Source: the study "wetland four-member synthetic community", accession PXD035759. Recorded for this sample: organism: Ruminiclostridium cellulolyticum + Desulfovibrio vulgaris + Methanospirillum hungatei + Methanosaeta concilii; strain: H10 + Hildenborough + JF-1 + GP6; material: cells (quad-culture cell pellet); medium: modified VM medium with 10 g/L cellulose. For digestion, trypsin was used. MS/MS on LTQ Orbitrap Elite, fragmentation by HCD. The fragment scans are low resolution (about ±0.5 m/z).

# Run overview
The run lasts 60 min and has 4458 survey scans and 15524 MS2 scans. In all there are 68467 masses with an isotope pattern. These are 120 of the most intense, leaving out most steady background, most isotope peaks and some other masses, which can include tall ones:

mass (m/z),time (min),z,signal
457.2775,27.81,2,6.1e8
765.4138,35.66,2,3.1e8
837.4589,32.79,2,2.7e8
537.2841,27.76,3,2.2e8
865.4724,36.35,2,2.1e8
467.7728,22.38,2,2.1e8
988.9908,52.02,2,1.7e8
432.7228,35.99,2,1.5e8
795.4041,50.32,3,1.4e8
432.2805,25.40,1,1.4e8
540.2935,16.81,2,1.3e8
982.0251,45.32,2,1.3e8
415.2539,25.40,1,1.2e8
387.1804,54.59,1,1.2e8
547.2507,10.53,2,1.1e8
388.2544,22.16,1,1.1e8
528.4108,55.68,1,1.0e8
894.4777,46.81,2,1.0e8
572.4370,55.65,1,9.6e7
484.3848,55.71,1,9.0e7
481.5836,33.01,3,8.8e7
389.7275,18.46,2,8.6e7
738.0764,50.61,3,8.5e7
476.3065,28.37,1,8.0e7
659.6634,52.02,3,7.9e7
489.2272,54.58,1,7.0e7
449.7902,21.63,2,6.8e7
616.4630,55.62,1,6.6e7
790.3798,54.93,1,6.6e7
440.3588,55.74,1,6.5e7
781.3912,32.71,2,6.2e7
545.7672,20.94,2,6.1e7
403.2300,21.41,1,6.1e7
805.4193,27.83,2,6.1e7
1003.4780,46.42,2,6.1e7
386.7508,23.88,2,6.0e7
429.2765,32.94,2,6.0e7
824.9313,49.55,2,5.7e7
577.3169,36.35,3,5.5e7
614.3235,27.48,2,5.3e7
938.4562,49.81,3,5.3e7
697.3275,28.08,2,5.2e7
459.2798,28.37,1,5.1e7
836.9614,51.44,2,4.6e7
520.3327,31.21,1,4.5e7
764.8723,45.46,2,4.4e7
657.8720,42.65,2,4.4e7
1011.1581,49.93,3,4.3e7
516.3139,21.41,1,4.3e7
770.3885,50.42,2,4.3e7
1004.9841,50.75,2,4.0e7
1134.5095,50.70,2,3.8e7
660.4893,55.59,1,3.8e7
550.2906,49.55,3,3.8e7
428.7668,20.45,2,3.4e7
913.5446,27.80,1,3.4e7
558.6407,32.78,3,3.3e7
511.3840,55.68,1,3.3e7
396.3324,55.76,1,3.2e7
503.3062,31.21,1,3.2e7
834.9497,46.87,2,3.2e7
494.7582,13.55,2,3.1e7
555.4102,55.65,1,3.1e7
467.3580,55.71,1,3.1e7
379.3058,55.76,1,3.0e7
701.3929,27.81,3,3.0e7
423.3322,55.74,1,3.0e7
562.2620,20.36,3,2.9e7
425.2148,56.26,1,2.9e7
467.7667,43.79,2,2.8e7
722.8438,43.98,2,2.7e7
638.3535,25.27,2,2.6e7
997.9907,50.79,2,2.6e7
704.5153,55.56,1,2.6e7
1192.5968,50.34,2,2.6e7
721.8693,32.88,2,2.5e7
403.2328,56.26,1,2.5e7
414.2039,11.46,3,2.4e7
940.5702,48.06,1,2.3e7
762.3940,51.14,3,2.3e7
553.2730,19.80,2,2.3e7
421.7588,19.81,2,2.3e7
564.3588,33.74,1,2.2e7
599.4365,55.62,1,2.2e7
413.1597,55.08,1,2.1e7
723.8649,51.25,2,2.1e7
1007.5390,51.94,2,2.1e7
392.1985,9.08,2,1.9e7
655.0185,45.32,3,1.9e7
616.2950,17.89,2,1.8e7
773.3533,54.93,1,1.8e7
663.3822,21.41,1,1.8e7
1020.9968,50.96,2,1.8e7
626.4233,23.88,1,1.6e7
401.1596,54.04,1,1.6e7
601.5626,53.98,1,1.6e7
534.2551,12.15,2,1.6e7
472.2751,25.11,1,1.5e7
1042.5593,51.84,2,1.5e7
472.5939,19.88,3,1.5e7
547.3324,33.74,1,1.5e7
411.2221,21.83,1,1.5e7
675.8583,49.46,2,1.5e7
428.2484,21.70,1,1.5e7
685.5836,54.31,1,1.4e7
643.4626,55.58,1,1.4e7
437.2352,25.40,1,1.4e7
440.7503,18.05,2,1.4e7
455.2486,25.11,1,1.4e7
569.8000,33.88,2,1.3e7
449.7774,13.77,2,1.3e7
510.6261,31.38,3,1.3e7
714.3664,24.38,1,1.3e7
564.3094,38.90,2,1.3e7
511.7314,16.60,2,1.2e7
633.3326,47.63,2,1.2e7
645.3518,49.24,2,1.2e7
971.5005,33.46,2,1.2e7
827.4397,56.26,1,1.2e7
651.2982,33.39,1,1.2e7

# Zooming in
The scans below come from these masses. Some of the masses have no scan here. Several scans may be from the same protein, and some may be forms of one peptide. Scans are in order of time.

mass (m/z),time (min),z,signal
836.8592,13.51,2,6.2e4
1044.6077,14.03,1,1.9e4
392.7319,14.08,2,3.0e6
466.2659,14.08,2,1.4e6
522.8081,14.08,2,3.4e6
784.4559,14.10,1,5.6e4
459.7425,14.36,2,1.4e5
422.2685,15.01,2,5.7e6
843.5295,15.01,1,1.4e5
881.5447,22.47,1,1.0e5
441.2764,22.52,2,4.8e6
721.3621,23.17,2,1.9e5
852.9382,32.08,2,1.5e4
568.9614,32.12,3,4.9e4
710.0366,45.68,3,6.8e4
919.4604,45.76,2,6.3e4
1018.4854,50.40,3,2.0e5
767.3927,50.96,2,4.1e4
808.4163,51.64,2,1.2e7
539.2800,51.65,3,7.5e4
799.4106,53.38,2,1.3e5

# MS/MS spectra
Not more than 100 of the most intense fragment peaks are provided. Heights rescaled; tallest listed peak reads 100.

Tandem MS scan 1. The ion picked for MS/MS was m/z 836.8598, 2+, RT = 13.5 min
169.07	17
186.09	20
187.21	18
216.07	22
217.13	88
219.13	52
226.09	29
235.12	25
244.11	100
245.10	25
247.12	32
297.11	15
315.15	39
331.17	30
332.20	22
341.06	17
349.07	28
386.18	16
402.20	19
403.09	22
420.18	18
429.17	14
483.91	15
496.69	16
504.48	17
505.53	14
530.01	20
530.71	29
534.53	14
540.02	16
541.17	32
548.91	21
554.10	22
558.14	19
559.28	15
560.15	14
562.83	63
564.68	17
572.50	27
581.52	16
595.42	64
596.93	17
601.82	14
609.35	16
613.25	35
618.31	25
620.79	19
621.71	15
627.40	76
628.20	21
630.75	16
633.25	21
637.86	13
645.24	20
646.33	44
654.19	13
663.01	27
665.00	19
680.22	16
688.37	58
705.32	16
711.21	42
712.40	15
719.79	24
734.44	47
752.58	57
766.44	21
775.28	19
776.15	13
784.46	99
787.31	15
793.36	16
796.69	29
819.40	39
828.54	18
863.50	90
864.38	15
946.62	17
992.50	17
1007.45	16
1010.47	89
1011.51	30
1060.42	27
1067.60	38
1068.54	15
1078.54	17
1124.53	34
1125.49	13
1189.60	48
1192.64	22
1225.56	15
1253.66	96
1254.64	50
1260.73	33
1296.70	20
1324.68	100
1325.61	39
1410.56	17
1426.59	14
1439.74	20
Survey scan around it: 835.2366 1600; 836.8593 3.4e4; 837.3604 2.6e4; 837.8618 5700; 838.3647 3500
Fragment annotation: a2 (219.13) | y2 (235.12) | b2 (247.12) | y3-H2O (331.17) | y3 (349.07) | y4-H2O (402.20) | y4 (420.18) | b4 (504.48) | b10²⁺ (562.83) | b11²⁺ (627.40) | b6 (734.44) | b14²⁺ (784.46) | y8-NH3 (793.36) | b7 (863.50) | b7 iso1 (864.38) | b8-H2O (992.50) | b8 (1010.47) | b8 iso1 (1011.51) | b9 (1067.60) | b9 iso1 (1068.54) | b10 (1124.53) | b10 iso1 (1125.49) | b11 (1253.66) | b11 iso1 (1254.64) | a12 (1296.70) | b12 (1324.68) | y12 (1325.61) | y13 (1426.59)
Possible peptides:
* FVTRETEM[+15.9949]GGEANES	99%
Source protein: Large ribosomal subunit protein uL16 (rplP, B8I7Y6)

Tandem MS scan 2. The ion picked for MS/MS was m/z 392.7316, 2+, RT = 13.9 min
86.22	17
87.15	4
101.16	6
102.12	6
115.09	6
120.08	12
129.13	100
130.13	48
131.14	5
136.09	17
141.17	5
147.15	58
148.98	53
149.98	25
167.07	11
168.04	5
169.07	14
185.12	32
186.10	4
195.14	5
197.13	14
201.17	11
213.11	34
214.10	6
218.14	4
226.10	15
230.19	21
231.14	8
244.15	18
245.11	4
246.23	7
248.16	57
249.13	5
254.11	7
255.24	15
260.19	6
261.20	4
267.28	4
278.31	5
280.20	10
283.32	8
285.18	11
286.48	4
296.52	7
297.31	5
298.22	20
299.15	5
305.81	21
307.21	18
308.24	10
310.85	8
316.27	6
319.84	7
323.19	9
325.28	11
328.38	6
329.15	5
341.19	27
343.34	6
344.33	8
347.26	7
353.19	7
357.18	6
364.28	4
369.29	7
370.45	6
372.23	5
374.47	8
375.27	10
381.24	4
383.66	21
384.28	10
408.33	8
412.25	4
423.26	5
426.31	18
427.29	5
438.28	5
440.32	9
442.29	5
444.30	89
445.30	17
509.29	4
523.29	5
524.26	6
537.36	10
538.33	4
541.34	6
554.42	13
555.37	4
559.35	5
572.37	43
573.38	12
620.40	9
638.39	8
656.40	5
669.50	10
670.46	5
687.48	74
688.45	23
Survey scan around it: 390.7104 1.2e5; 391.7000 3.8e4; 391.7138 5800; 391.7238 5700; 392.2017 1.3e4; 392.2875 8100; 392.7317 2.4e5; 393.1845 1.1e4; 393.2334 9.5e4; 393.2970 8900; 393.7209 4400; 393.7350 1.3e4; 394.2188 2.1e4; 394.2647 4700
Fragment annotation: y1-H2O (129.13) | y1 (147.15) | a2 (185.12) | b2-H2O (195.14) | b2 (213.11) | y2-H2O (230.19) | y2 (248.16) | b3-H2O (323.19) | b3 (341.19) | y3 (347.26) | p-H2O²⁺ (383.66) | y4-H2O (426.31) | b4 (438.28) | y4 (444.30) | y4 iso1 (445.30) | b5 (537.36) | b5 iso1 (538.33) | y5-H2O (554.42) | y5 (572.37) | y5 iso1 (573.38) | b6-H2O (620.40) | b6 (638.39) | y6 (687.48) | y6 iso1 (688.45)
Possible peptides:
* PDKPVTK	99%
Source protein: Large ribosomal subunit protein uL16 (rplP, B8I7Y6)

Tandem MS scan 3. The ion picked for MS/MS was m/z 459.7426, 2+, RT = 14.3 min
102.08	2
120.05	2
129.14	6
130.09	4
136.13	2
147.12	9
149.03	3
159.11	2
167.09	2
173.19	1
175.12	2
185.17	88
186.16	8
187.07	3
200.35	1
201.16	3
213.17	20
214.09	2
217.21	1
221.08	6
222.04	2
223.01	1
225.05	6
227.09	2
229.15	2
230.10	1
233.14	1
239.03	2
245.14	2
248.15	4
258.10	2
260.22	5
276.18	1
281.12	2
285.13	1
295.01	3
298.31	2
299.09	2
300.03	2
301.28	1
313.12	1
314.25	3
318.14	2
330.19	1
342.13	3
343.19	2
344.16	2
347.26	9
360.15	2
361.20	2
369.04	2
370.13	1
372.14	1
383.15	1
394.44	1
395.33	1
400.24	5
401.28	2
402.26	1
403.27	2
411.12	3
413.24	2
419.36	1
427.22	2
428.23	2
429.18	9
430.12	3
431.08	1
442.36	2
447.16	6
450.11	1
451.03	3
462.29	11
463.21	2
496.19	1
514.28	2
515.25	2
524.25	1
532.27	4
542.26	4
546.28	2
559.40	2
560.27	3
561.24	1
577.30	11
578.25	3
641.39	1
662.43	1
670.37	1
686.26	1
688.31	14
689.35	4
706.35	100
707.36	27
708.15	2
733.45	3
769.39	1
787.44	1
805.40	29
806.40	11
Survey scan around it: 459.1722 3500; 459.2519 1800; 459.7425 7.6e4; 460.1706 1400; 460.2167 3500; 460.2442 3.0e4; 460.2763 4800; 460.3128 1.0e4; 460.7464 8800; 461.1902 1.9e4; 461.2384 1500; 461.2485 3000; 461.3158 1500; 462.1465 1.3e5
Fragment annotation: y1-H2O (129.14) | y1 (147.12) | a2 (185.17) | b2 (213.17) | y2 (260.22) | a3 (314.25) | b3 (342.13) | y3 (347.26) | y7²⁺ (403.27) | a4 (429.18) | y4 (462.29) | y4 iso1 (463.21) | y5-NH3 (560.27) | y5-NH3 iso1 (561.24) | y5 (577.30) | y5 iso1 (578.25) | y6-H2O (688.31) | y6 (706.35) | y6 iso1 (707.36) | y7 (805.40) | y7 iso1 (806.40)
Possible peptides:
* LVEDDSIK	99%
Source protein: pre-crRNA processing endonuclease (Ccel_1477, B8I205)

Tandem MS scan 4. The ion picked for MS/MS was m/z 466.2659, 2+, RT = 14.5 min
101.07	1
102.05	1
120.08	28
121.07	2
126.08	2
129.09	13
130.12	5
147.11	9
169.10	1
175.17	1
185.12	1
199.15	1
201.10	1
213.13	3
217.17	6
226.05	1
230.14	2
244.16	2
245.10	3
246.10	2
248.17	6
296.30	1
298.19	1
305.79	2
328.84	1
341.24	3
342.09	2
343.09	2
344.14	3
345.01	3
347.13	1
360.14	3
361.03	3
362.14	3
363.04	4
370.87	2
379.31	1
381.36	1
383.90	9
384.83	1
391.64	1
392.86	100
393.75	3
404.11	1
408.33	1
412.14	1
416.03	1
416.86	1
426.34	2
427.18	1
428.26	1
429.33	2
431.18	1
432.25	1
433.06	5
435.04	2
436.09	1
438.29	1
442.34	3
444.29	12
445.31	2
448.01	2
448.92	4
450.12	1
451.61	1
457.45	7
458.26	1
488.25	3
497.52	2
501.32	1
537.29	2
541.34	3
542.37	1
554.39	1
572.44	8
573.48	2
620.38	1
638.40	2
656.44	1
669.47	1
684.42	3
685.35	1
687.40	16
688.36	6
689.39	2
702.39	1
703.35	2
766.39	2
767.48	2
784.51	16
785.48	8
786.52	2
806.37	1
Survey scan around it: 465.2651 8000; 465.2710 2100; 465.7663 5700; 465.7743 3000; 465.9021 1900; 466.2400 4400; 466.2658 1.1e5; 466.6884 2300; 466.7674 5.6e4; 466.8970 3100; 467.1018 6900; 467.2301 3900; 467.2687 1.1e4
Compared with scan 2, the neutral mass is about 147.07 Da heavier. The two peak together, so the shorter may have broken off the longer in the ion source. The peaks in common include scan 2's y1, y2, y4, y5 and y6. Shifted by that mass: scan 2's b2 to 360.14 (b3 here), b3 to 488.25 (b4 here), b5 to 684.42 (b6 here), b6 to 785.48 (b7 here).
Fragment annotation: y1-H2O (129.09) | y1 (147.11) | a2 (217.17) | y2-H2O (230.14) | b2 (245.10) | y2 (248.17) | b3 (360.14) | y7-H2O²⁺ (383.90) | y7²⁺ (392.86) | y4 (444.29) | y4 iso1 (445.31) | p-H2O²⁺ (457.45) | b4 (488.25) | y5 (572.44) | y5 iso1 (573.48) | b6 (684.42) | b6 iso1 (685.35) | y6 (687.40) | y6 iso1 (688.36) | y7 (784.51) | b7 (785.48) | b7 iso1 (786.52)
Possible peptides:
* FPDKPVTK	99%
Source protein: Large ribosomal subunit protein uL16 (rplP, B8I7Y6)

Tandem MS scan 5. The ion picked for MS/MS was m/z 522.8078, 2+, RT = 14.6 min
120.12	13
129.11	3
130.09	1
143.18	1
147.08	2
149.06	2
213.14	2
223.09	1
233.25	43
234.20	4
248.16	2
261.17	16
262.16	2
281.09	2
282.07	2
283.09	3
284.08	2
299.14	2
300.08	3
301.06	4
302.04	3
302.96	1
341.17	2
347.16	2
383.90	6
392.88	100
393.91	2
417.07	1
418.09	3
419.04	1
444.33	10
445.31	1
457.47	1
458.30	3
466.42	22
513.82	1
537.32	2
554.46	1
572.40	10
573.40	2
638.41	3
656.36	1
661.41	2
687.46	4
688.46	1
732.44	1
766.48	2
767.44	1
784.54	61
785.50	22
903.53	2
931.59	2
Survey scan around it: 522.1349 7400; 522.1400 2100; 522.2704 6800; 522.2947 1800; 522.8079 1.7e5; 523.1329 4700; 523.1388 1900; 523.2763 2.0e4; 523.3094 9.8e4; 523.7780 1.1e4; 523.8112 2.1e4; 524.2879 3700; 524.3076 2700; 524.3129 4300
Against scan 4, the neutral mass is about 113.08 Da heavier. The two peak together, so the shorter may have broken off the longer in the ion source. The peaks in common include that scan's y1, y4, y5, y6, y7 and y7²⁺.
Fragment annotation: immonium F (120.12) | y1-H2O (129.11) | y1 (147.08) | a2 (233.25) | b2 (261.17) | y7-H2O²⁺ (383.90) | y7²⁺ (392.88) | y4 (444.33) | y8²⁺ (466.42) | y5 (572.40) | y6 (687.46) | y6 iso1 (688.46) | y7-H2O (766.48) | y7 (784.54) | y7 iso1 (785.50)
Possible peptides:
* IFPDKPVTK	99%
Source protein: Large ribosomal subunit protein uL16 (rplP, B8I7Y6)

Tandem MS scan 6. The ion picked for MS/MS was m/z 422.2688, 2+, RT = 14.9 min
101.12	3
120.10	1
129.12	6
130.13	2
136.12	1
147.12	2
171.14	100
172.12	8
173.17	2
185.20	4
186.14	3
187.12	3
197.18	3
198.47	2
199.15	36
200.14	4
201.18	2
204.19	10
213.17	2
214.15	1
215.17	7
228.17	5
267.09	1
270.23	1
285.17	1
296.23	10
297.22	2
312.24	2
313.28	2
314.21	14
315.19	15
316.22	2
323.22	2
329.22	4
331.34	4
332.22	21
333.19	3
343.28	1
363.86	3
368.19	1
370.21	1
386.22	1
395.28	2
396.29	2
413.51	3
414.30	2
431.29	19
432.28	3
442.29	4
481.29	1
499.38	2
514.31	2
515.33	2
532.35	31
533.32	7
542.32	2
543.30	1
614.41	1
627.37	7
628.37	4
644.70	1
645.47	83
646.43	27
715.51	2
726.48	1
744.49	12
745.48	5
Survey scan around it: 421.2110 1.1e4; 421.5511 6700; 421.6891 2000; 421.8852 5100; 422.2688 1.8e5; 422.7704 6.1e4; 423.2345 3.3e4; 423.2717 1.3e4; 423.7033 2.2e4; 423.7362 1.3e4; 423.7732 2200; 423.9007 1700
Fragment annotation: y1-H2O (129.12) | y1 (147.12) | a2 (171.14) | y2-NH3 (187.12) | b2 (199.15) | y2 (204.19) | y3-H2O (314.21) | y3-NH3 (315.19) | y3 (332.22) | y4 (431.29) | y4 iso1 (432.28) | y5 (532.35) | y5 iso1 (533.32) | y6-H2O (627.37) | y6 (645.47) | y6 iso1 (646.43) | y7 (744.49) | y7 iso1 (745.48)
Possible peptides:
* VVLTVQGK	99%
Source protein: GerMN domain-containing protein (Ccel_2216, B8I4Q4)

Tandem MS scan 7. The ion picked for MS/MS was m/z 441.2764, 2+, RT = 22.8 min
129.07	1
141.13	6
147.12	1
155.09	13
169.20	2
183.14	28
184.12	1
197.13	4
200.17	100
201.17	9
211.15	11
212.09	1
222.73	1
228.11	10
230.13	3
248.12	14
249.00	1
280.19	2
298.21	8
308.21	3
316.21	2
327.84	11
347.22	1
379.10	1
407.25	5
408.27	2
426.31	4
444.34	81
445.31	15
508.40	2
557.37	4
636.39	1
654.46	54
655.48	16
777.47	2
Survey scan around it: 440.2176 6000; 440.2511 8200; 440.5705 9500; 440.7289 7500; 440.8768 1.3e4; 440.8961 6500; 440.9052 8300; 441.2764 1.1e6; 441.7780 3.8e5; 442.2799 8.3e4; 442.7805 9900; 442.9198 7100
Fragment annotation: y1 (147.12) | a2 (200.17) | b2-NH3 (211.15) | b2 (228.11) | y2-H2O (230.13) | y2 (248.12) | b3-NH3 (308.21) | y6²⁺ (327.84) | y3 (347.22) | y4-H2O (426.31) | y4 (444.34) | y4 iso1 (445.31) | y5 (557.37) | y6-H2O (636.39) | y6 (654.46) | y6 iso1 (655.48)
Possible peptides:
* NIPIPVTK	99%
Source protein: Argininosuccinate synthase (argG, B8I1A1)

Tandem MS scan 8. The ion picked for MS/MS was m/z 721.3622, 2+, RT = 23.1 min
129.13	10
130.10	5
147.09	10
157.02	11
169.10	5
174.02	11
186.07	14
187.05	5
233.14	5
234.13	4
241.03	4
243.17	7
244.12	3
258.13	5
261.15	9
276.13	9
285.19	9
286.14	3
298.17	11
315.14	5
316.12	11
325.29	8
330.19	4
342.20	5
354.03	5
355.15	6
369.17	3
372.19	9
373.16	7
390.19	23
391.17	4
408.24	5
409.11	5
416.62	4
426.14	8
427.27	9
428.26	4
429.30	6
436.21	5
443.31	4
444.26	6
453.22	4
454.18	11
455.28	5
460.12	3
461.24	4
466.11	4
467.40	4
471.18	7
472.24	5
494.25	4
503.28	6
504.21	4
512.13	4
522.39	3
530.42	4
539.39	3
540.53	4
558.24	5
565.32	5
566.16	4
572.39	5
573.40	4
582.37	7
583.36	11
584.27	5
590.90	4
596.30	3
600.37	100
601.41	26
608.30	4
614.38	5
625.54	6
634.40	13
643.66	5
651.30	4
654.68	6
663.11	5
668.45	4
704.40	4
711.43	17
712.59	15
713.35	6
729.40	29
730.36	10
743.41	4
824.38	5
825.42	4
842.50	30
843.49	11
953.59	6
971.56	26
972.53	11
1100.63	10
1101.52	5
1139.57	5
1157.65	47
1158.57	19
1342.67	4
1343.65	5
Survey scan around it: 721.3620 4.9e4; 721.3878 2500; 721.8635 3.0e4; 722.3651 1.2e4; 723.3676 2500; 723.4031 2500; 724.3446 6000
Fragment annotation: a2 or y1-H2O (129.13) | y1 (147.09) | b2 (157.02) | y2-H2O (258.13) | y2 (276.13) | b3 (285.19) | b4-NH3 (325.29) | b4 (342.20) | y3-H2O (372.19) | y3 (390.19) | y3 iso1 (391.17) | a5 (443.31) | b5-H2O (453.22) | b5-NH3 (454.18) | b5-NH3 iso1 (455.28) | b5 (471.18) | y4 (503.28) | y5-NH3 or b6-NH3 (583.36) | y5 (600.37) | y5 iso1 (601.41) | y11-H2O²⁺ (634.40) | y6-H2O (711.43) | y6 (729.40) | y6 iso1 (730.36) | b8-H2O (824.38) | y7 (842.50) | y7 iso1 (843.49) | y8-H2O (953.59) | y8 (971.56) | y8 iso1 (972.53) | y9 (1100.63) | y9 iso1 (1101.52) | y10-H2O (1139.57) | y10 (1157.65) | y10 iso1 (1158.57) | y12 (1342.67)
Possible peptides:
* VGQGEELEPLNEK	99%
Source protein: Argininosuccinate synthase (argG, B8I1A1)

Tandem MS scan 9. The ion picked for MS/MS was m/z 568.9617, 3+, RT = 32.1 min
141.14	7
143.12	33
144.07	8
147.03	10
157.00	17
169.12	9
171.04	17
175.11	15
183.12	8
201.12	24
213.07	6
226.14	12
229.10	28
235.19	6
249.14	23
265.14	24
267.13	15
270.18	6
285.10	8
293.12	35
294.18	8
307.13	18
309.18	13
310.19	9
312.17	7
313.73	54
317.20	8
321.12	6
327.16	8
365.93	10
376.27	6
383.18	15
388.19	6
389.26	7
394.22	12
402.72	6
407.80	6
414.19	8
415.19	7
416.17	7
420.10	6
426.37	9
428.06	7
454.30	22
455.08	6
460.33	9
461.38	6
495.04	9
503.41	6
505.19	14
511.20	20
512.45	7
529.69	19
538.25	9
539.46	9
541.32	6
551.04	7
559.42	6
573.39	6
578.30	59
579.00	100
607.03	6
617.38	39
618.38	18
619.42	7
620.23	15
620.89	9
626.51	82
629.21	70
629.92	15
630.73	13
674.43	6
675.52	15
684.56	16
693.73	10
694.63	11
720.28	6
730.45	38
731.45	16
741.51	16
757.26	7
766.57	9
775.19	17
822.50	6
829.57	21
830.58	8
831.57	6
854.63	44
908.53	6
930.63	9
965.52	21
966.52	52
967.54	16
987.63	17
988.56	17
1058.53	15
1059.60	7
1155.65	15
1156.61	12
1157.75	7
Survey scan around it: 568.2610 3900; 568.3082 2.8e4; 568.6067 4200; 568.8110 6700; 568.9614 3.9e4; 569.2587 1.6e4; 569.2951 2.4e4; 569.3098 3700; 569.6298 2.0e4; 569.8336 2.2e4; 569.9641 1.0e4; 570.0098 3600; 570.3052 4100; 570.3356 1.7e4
Fragment annotation: y1 (175.11) | y5²⁺ (309.18) | y2 (312.17) | y6²⁺ (365.93) | y3 (383.18) | b8²⁺ (388.19) | y4 (454.30) | y11²⁺ (578.30) | y5 (617.38) | y5 iso1 (618.38) | b12²⁺ (626.51) | y12²⁺ (629.21) | y13²⁺ (693.73) | y6 (730.45) | y6 iso1 (731.45) | y14²⁺ (775.19) | y7 (829.57) | y7 iso1 (830.58) | y8 (930.63) | y9 (987.63) | y10 (1058.53) | y10 iso1 (1059.60) | y11 (1155.65) | y11 iso1 (1156.61)
Possible peptides:
* GVYETPAGTVLYAAHR	99%
Source protein: Argininosuccinate synthase (argG, B8I1A1)

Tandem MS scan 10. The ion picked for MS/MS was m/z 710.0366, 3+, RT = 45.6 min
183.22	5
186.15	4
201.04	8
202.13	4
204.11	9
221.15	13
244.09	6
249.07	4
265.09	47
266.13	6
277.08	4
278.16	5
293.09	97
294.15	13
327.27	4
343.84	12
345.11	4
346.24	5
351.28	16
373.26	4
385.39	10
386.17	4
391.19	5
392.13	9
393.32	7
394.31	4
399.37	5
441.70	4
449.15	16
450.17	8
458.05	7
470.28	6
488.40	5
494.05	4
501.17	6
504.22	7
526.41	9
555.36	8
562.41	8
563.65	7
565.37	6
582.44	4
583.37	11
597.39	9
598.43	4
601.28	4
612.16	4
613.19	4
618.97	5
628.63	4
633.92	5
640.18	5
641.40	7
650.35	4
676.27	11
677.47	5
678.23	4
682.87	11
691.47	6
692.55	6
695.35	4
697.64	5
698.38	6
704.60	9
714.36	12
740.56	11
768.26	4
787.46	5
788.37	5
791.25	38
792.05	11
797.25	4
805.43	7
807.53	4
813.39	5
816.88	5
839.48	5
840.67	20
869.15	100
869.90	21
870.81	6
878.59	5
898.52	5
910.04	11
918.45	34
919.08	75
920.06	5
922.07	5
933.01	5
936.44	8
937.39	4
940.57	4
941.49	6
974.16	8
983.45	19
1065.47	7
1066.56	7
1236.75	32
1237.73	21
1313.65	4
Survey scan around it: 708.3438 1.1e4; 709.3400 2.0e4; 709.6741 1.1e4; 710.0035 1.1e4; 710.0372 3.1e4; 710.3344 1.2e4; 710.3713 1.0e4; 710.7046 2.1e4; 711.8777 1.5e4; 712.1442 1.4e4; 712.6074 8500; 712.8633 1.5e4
Fragment annotation: y2-H2O (186.15) | y2 (204.11) | a2 (265.09) | b2 (293.09) | y3 (351.28) | b3 (392.13) | b4 (449.15) | y5 (597.39) | y5 iso1 (598.43) | y11²⁺ (618.97) | y12²⁺ (682.87) | y13²⁺ (740.56) | y14²⁺ (791.25) | y7 (839.48) | y15²⁺ (840.67) | y16²⁺ (869.15) | y17²⁺ (918.45) | y8 (940.57) | y18-H2O²⁺ (974.16) | y18²⁺ (983.45) | y11 (1236.75) | y11 iso1 (1237.73)
Possible peptides:
* YEVGVTDKPAQTELFVFGK	99%
Source protein: GerMN domain-containing protein (Ccel_2216, B8I4Q4)

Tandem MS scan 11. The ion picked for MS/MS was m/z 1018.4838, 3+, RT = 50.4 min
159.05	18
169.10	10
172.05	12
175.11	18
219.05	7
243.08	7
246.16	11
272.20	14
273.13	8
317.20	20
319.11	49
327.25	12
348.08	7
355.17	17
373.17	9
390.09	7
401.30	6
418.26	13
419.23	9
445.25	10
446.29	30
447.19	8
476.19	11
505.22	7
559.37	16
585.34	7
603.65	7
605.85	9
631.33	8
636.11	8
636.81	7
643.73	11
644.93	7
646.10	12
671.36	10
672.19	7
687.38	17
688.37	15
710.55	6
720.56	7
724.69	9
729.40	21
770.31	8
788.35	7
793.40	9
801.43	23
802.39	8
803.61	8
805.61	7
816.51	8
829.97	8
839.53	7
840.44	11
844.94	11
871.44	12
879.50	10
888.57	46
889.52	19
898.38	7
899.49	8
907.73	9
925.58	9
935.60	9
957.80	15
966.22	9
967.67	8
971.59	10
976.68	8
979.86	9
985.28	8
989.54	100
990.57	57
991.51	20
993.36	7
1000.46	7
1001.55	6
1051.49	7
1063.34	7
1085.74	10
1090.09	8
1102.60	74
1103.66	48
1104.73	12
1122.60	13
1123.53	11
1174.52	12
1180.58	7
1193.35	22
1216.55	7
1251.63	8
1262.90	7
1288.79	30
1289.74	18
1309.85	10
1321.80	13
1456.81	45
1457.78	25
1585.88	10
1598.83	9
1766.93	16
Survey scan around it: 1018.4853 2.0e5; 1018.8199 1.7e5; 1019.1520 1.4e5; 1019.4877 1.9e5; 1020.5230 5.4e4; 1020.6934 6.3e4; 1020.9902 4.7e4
Fragment annotation: immonium W (159.05) | b2 (172.05) | y1 (175.11) | y2 (246.16) | y3 (317.20) | b3 (319.11) | b4 (418.26) | y4 (446.29) | y4 iso1 (447.19) | b5 (505.22) | y5 (559.37) | y6 (687.38) | b8-NH3 (788.35) | y14²⁺ (793.40) | y7 (801.43) | y7 iso1 (802.39) | y8-NH3 (871.44) | y8 (888.57) | y8 iso1 (889.52) | b18-H2O²⁺ (967.67) | y9-H2O (971.59) | b18²⁺ (976.68) | y9 (989.54) | y9 iso1 (990.57) | y19²⁺ (1051.49) | y10 (1102.60) | y10 iso1 (1103.66) | b11 (1122.60) | b11 iso1 (1123.53) | y21-H2O²⁺ (1180.58) | y11 (1288.79) | y11 iso1 (1289.74) | y13 (1456.81) | y13 iso1 (1457.78) | y14 (1585.88)
Possible peptides:
* GNFVSNGEFGIQAM[+15.9949]EPAWITSNQIEAAR	99%
Source protein: Large ribosomal subunit protein uL16 (rplP, B8I7Y6)

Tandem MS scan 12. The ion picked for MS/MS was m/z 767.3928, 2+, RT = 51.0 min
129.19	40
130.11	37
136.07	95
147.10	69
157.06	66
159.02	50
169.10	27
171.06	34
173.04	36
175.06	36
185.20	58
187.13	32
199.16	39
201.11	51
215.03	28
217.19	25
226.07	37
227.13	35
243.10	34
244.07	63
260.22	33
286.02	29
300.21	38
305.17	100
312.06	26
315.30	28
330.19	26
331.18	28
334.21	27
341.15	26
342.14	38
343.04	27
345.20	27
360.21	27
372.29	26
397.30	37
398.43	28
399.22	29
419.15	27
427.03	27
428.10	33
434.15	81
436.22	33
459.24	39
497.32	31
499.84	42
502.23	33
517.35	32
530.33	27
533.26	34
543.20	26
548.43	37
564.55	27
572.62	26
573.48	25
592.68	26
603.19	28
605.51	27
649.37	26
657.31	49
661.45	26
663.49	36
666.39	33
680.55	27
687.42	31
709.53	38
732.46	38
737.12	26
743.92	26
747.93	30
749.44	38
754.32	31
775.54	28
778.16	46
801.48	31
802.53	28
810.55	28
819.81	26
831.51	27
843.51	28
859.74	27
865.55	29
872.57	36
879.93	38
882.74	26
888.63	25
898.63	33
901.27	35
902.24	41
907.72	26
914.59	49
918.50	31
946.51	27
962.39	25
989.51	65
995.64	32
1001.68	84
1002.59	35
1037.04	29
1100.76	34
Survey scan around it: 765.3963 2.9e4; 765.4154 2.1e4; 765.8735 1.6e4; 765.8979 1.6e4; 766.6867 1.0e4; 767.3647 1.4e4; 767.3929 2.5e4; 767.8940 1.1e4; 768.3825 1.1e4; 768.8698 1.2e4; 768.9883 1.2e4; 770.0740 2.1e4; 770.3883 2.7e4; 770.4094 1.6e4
Fragment annotation: none
Possible peptides: unknown

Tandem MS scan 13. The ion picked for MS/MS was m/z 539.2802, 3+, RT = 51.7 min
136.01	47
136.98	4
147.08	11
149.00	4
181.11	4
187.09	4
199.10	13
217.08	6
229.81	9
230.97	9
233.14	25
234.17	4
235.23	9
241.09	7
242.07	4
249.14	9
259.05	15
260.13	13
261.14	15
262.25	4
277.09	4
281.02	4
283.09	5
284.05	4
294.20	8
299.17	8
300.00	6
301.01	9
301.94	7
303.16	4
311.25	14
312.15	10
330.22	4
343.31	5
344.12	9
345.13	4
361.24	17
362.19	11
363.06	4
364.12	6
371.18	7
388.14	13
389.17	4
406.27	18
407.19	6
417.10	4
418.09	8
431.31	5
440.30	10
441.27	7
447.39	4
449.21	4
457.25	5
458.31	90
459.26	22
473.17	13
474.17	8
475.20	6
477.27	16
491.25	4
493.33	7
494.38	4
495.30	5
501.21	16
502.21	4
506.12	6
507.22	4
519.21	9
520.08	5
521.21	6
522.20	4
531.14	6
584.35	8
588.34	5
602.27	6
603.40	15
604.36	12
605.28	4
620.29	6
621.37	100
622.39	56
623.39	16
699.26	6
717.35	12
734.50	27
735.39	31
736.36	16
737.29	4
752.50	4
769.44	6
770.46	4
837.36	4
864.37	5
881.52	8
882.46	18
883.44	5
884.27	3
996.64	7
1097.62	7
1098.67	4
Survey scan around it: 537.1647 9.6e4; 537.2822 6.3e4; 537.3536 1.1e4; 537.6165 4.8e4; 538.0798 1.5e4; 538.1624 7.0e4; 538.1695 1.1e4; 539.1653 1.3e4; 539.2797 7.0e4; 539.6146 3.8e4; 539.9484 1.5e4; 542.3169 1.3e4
Fragment annotation: immonium Y (136.01) | y1 (147.08) | y4²⁺ (229.81) | a2 (230.97) | b2-H2O (241.09) | b2 (259.05) | y3 (361.24) | b3-H2O (388.14) | b3-H2O iso1 (389.17) | b3 (406.27) | b3 iso1 (407.19) | y4-H2O (440.30) | y4 (458.31) | y4 iso1 (459.26) | b4-H2O (501.21) | b4-H2O iso1 (502.21) | b4 (519.21) | b5-H2O (602.27) | y5-H2O (603.40) | b5 (620.29) | y5 (621.37) | b6-H2O or y6-NH3 (717.35) | y6 (734.50) | b6 or b12²⁺ (735.39) | y7 (881.52) | b7 (882.46) | b7 iso1 (883.44) | y8 (996.64) | y9 (1097.62) | y9 iso1 (1098.67)
Possible peptides:
* EEFITDFIYPTLK	99%
Source protein: Argininosuccinate synthase (argG, B8I1A1)

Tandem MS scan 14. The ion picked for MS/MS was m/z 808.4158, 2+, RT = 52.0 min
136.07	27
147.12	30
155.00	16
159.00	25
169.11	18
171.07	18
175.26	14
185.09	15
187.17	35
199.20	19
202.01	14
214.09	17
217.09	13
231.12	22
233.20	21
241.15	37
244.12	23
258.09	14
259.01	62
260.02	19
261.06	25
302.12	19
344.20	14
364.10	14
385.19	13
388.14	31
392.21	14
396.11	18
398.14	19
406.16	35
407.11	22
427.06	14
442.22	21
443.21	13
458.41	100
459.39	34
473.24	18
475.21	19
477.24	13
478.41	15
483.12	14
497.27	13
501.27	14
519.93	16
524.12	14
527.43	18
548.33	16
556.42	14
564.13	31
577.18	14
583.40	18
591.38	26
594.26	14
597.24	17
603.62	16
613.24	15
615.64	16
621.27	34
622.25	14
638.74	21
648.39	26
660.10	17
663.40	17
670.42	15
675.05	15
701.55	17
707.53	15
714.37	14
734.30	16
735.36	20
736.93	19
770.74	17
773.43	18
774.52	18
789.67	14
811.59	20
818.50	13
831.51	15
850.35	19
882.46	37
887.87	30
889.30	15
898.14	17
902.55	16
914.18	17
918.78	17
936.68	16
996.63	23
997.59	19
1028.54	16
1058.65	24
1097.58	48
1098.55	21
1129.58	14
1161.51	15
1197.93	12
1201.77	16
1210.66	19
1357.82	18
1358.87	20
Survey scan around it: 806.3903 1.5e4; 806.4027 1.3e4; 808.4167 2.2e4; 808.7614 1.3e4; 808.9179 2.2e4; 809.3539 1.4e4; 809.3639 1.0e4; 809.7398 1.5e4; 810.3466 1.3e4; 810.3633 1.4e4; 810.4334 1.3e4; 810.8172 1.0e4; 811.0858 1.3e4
The same neutral mass as scan 13, at another charge and at about the same time. The peaks in common include scan 13's b3, b7, y1, y4, y5, y6, y8 and y9.
Fragment annotation: immonium Y (136.07) | y1 (147.12) | a2 (231.12) | b2-H2O (241.15) | b2 (259.01) | y3-NH3 (344.20) | b3-H2O (388.14) | b3 (406.16) | y4 (458.41) | y4 iso1 (459.39) | b4-H2O (501.27) | y5 (621.27) | y5 iso1 (622.25) | y6 (734.30) | b6 (735.36) | b7 (882.46) | y8 (996.63) | y9 (1097.58) | y9 iso1 (1098.55) | y10 (1210.66) | y11 (1357.82)
Possible peptides:
* EEFITDFIYPTLK	99%
Source protein: Argininosuccinate synthase (argG, B8I1A1)

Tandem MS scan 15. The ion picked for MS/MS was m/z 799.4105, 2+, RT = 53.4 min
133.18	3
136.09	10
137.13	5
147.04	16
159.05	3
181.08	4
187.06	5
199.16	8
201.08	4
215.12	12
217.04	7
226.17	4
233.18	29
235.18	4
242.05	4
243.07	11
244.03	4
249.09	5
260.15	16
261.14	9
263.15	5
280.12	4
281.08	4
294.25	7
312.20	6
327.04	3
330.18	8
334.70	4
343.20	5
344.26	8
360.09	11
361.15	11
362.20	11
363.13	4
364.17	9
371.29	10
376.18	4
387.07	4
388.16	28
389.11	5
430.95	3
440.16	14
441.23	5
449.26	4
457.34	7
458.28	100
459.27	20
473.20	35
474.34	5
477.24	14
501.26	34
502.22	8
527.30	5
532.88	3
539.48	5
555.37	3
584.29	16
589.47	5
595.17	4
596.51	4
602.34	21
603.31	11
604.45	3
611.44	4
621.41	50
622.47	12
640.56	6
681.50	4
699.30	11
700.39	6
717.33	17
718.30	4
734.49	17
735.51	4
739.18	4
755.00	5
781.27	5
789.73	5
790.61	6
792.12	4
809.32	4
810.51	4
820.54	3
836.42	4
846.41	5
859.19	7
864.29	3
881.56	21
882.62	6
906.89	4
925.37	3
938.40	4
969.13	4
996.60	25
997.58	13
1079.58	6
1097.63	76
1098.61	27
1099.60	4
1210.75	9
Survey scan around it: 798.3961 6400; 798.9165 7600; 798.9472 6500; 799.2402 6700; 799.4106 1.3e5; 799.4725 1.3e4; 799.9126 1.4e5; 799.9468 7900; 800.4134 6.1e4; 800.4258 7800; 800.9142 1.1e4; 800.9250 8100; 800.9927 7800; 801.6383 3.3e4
Fragment annotation: immonium Y (136.09) | y1 (147.04) | y2 (260.15) | y3-NH3 (344.26) | a3 (360.09) | b3 (388.16) | b3 iso1 (389.11) | y4 (458.28) | y4 iso1 (459.27) | a4 (473.20) | b4 (501.26) | b4 iso1 (502.22) | b5-H2O (584.29) | b5 (602.34) | b5 iso1 (603.31) | y5 (621.41) | y5 iso1 (622.47) | b6-H2O (699.30) | b6-H2O iso1 (700.39) | b6 (717.33) | b6 iso1 (718.30) | y6 (734.49) | y6 iso1 (735.51) | a7 (836.42) | b7-H2O (846.41) | y7 (881.56) | y7 iso1 (882.62) | y8 (996.60) | y8 iso1 (997.58) | y9-H2O (1079.58) | y9 (1097.63) | y9 iso1 (1098.61) | y10 (1210.75)
Possible peptides:
* EE[-18.0106]FITDFIYPTLK	45%
* E[-18.0106]EFITDFIYPTLK	45%
These differ only in where the modification sits.
Source protein: Argininosuccinate synthase (argG, B8I1A1)

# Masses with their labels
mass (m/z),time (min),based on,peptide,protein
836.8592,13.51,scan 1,FVTRETEM[+15.9949]GGEANES,rplP
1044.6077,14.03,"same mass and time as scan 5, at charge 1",IFPDKPVTK,rplP
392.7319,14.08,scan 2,PDKPVTK,rplP
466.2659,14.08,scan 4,FPDKPVTK,rplP
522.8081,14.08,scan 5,IFPDKPVTK,rplP
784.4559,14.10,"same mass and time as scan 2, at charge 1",PDKPVTK,rplP
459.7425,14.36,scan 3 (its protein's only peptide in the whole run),LVEDDSIK,pre-crRNA processing endonuclease (B8I205) (rests on one peptide)
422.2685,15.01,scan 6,VVLTVQGK,GerMN domain-containing protein (B8I4Q4)
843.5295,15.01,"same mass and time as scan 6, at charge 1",VVLTVQGK,GerMN domain-containing protein (B8I4Q4)
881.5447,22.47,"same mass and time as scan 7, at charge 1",NIPIPVTK,argG
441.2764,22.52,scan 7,NIPIPVTK,argG
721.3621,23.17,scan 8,VGQGEELEPLNEK,argG
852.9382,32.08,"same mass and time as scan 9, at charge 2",GVYETPAGTVLYAAHR,argG
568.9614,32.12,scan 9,GVYETPAGTVLYAAHR,argG
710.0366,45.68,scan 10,YEVGVTDKPAQTELFVFGK,GerMN domain-containing protein (B8I4Q4)
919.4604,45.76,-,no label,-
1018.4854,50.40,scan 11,GNFVSNGEFGIQAM[+15.9949]EPAWITSNQIEAAR,rplP
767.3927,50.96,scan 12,no label,-
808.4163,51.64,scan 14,EEFITDFIYPTLK,argG
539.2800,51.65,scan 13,EEFITDFIYPTLK,argG
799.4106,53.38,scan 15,EE[-18.0106]FITDFIYPTLK (site uncertain),argG

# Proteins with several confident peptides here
- Scans 1, 2, 4, 5 and 11: 5 peptides of Large ribosomal subunit protein uL16 (rplP, B8I7Y6). These scans cover residues 24-51, 68-76 and 131-145 of its 145 residues.
- Scans 6 and 10: 2 peptides of GerMN domain-containing protein (Ccel_2216, B8I4Q4). These scans cover residues 58-76 and 149-156 of its 184 residues.
- Scans 7, 8, 9, 13, 14 and 15: 4 peptides of Argininosuccinate synthase (argG, B8I1A1). These scans cover residues 38-50, 66-78, 164-171 and 272-287 of its 404 residues.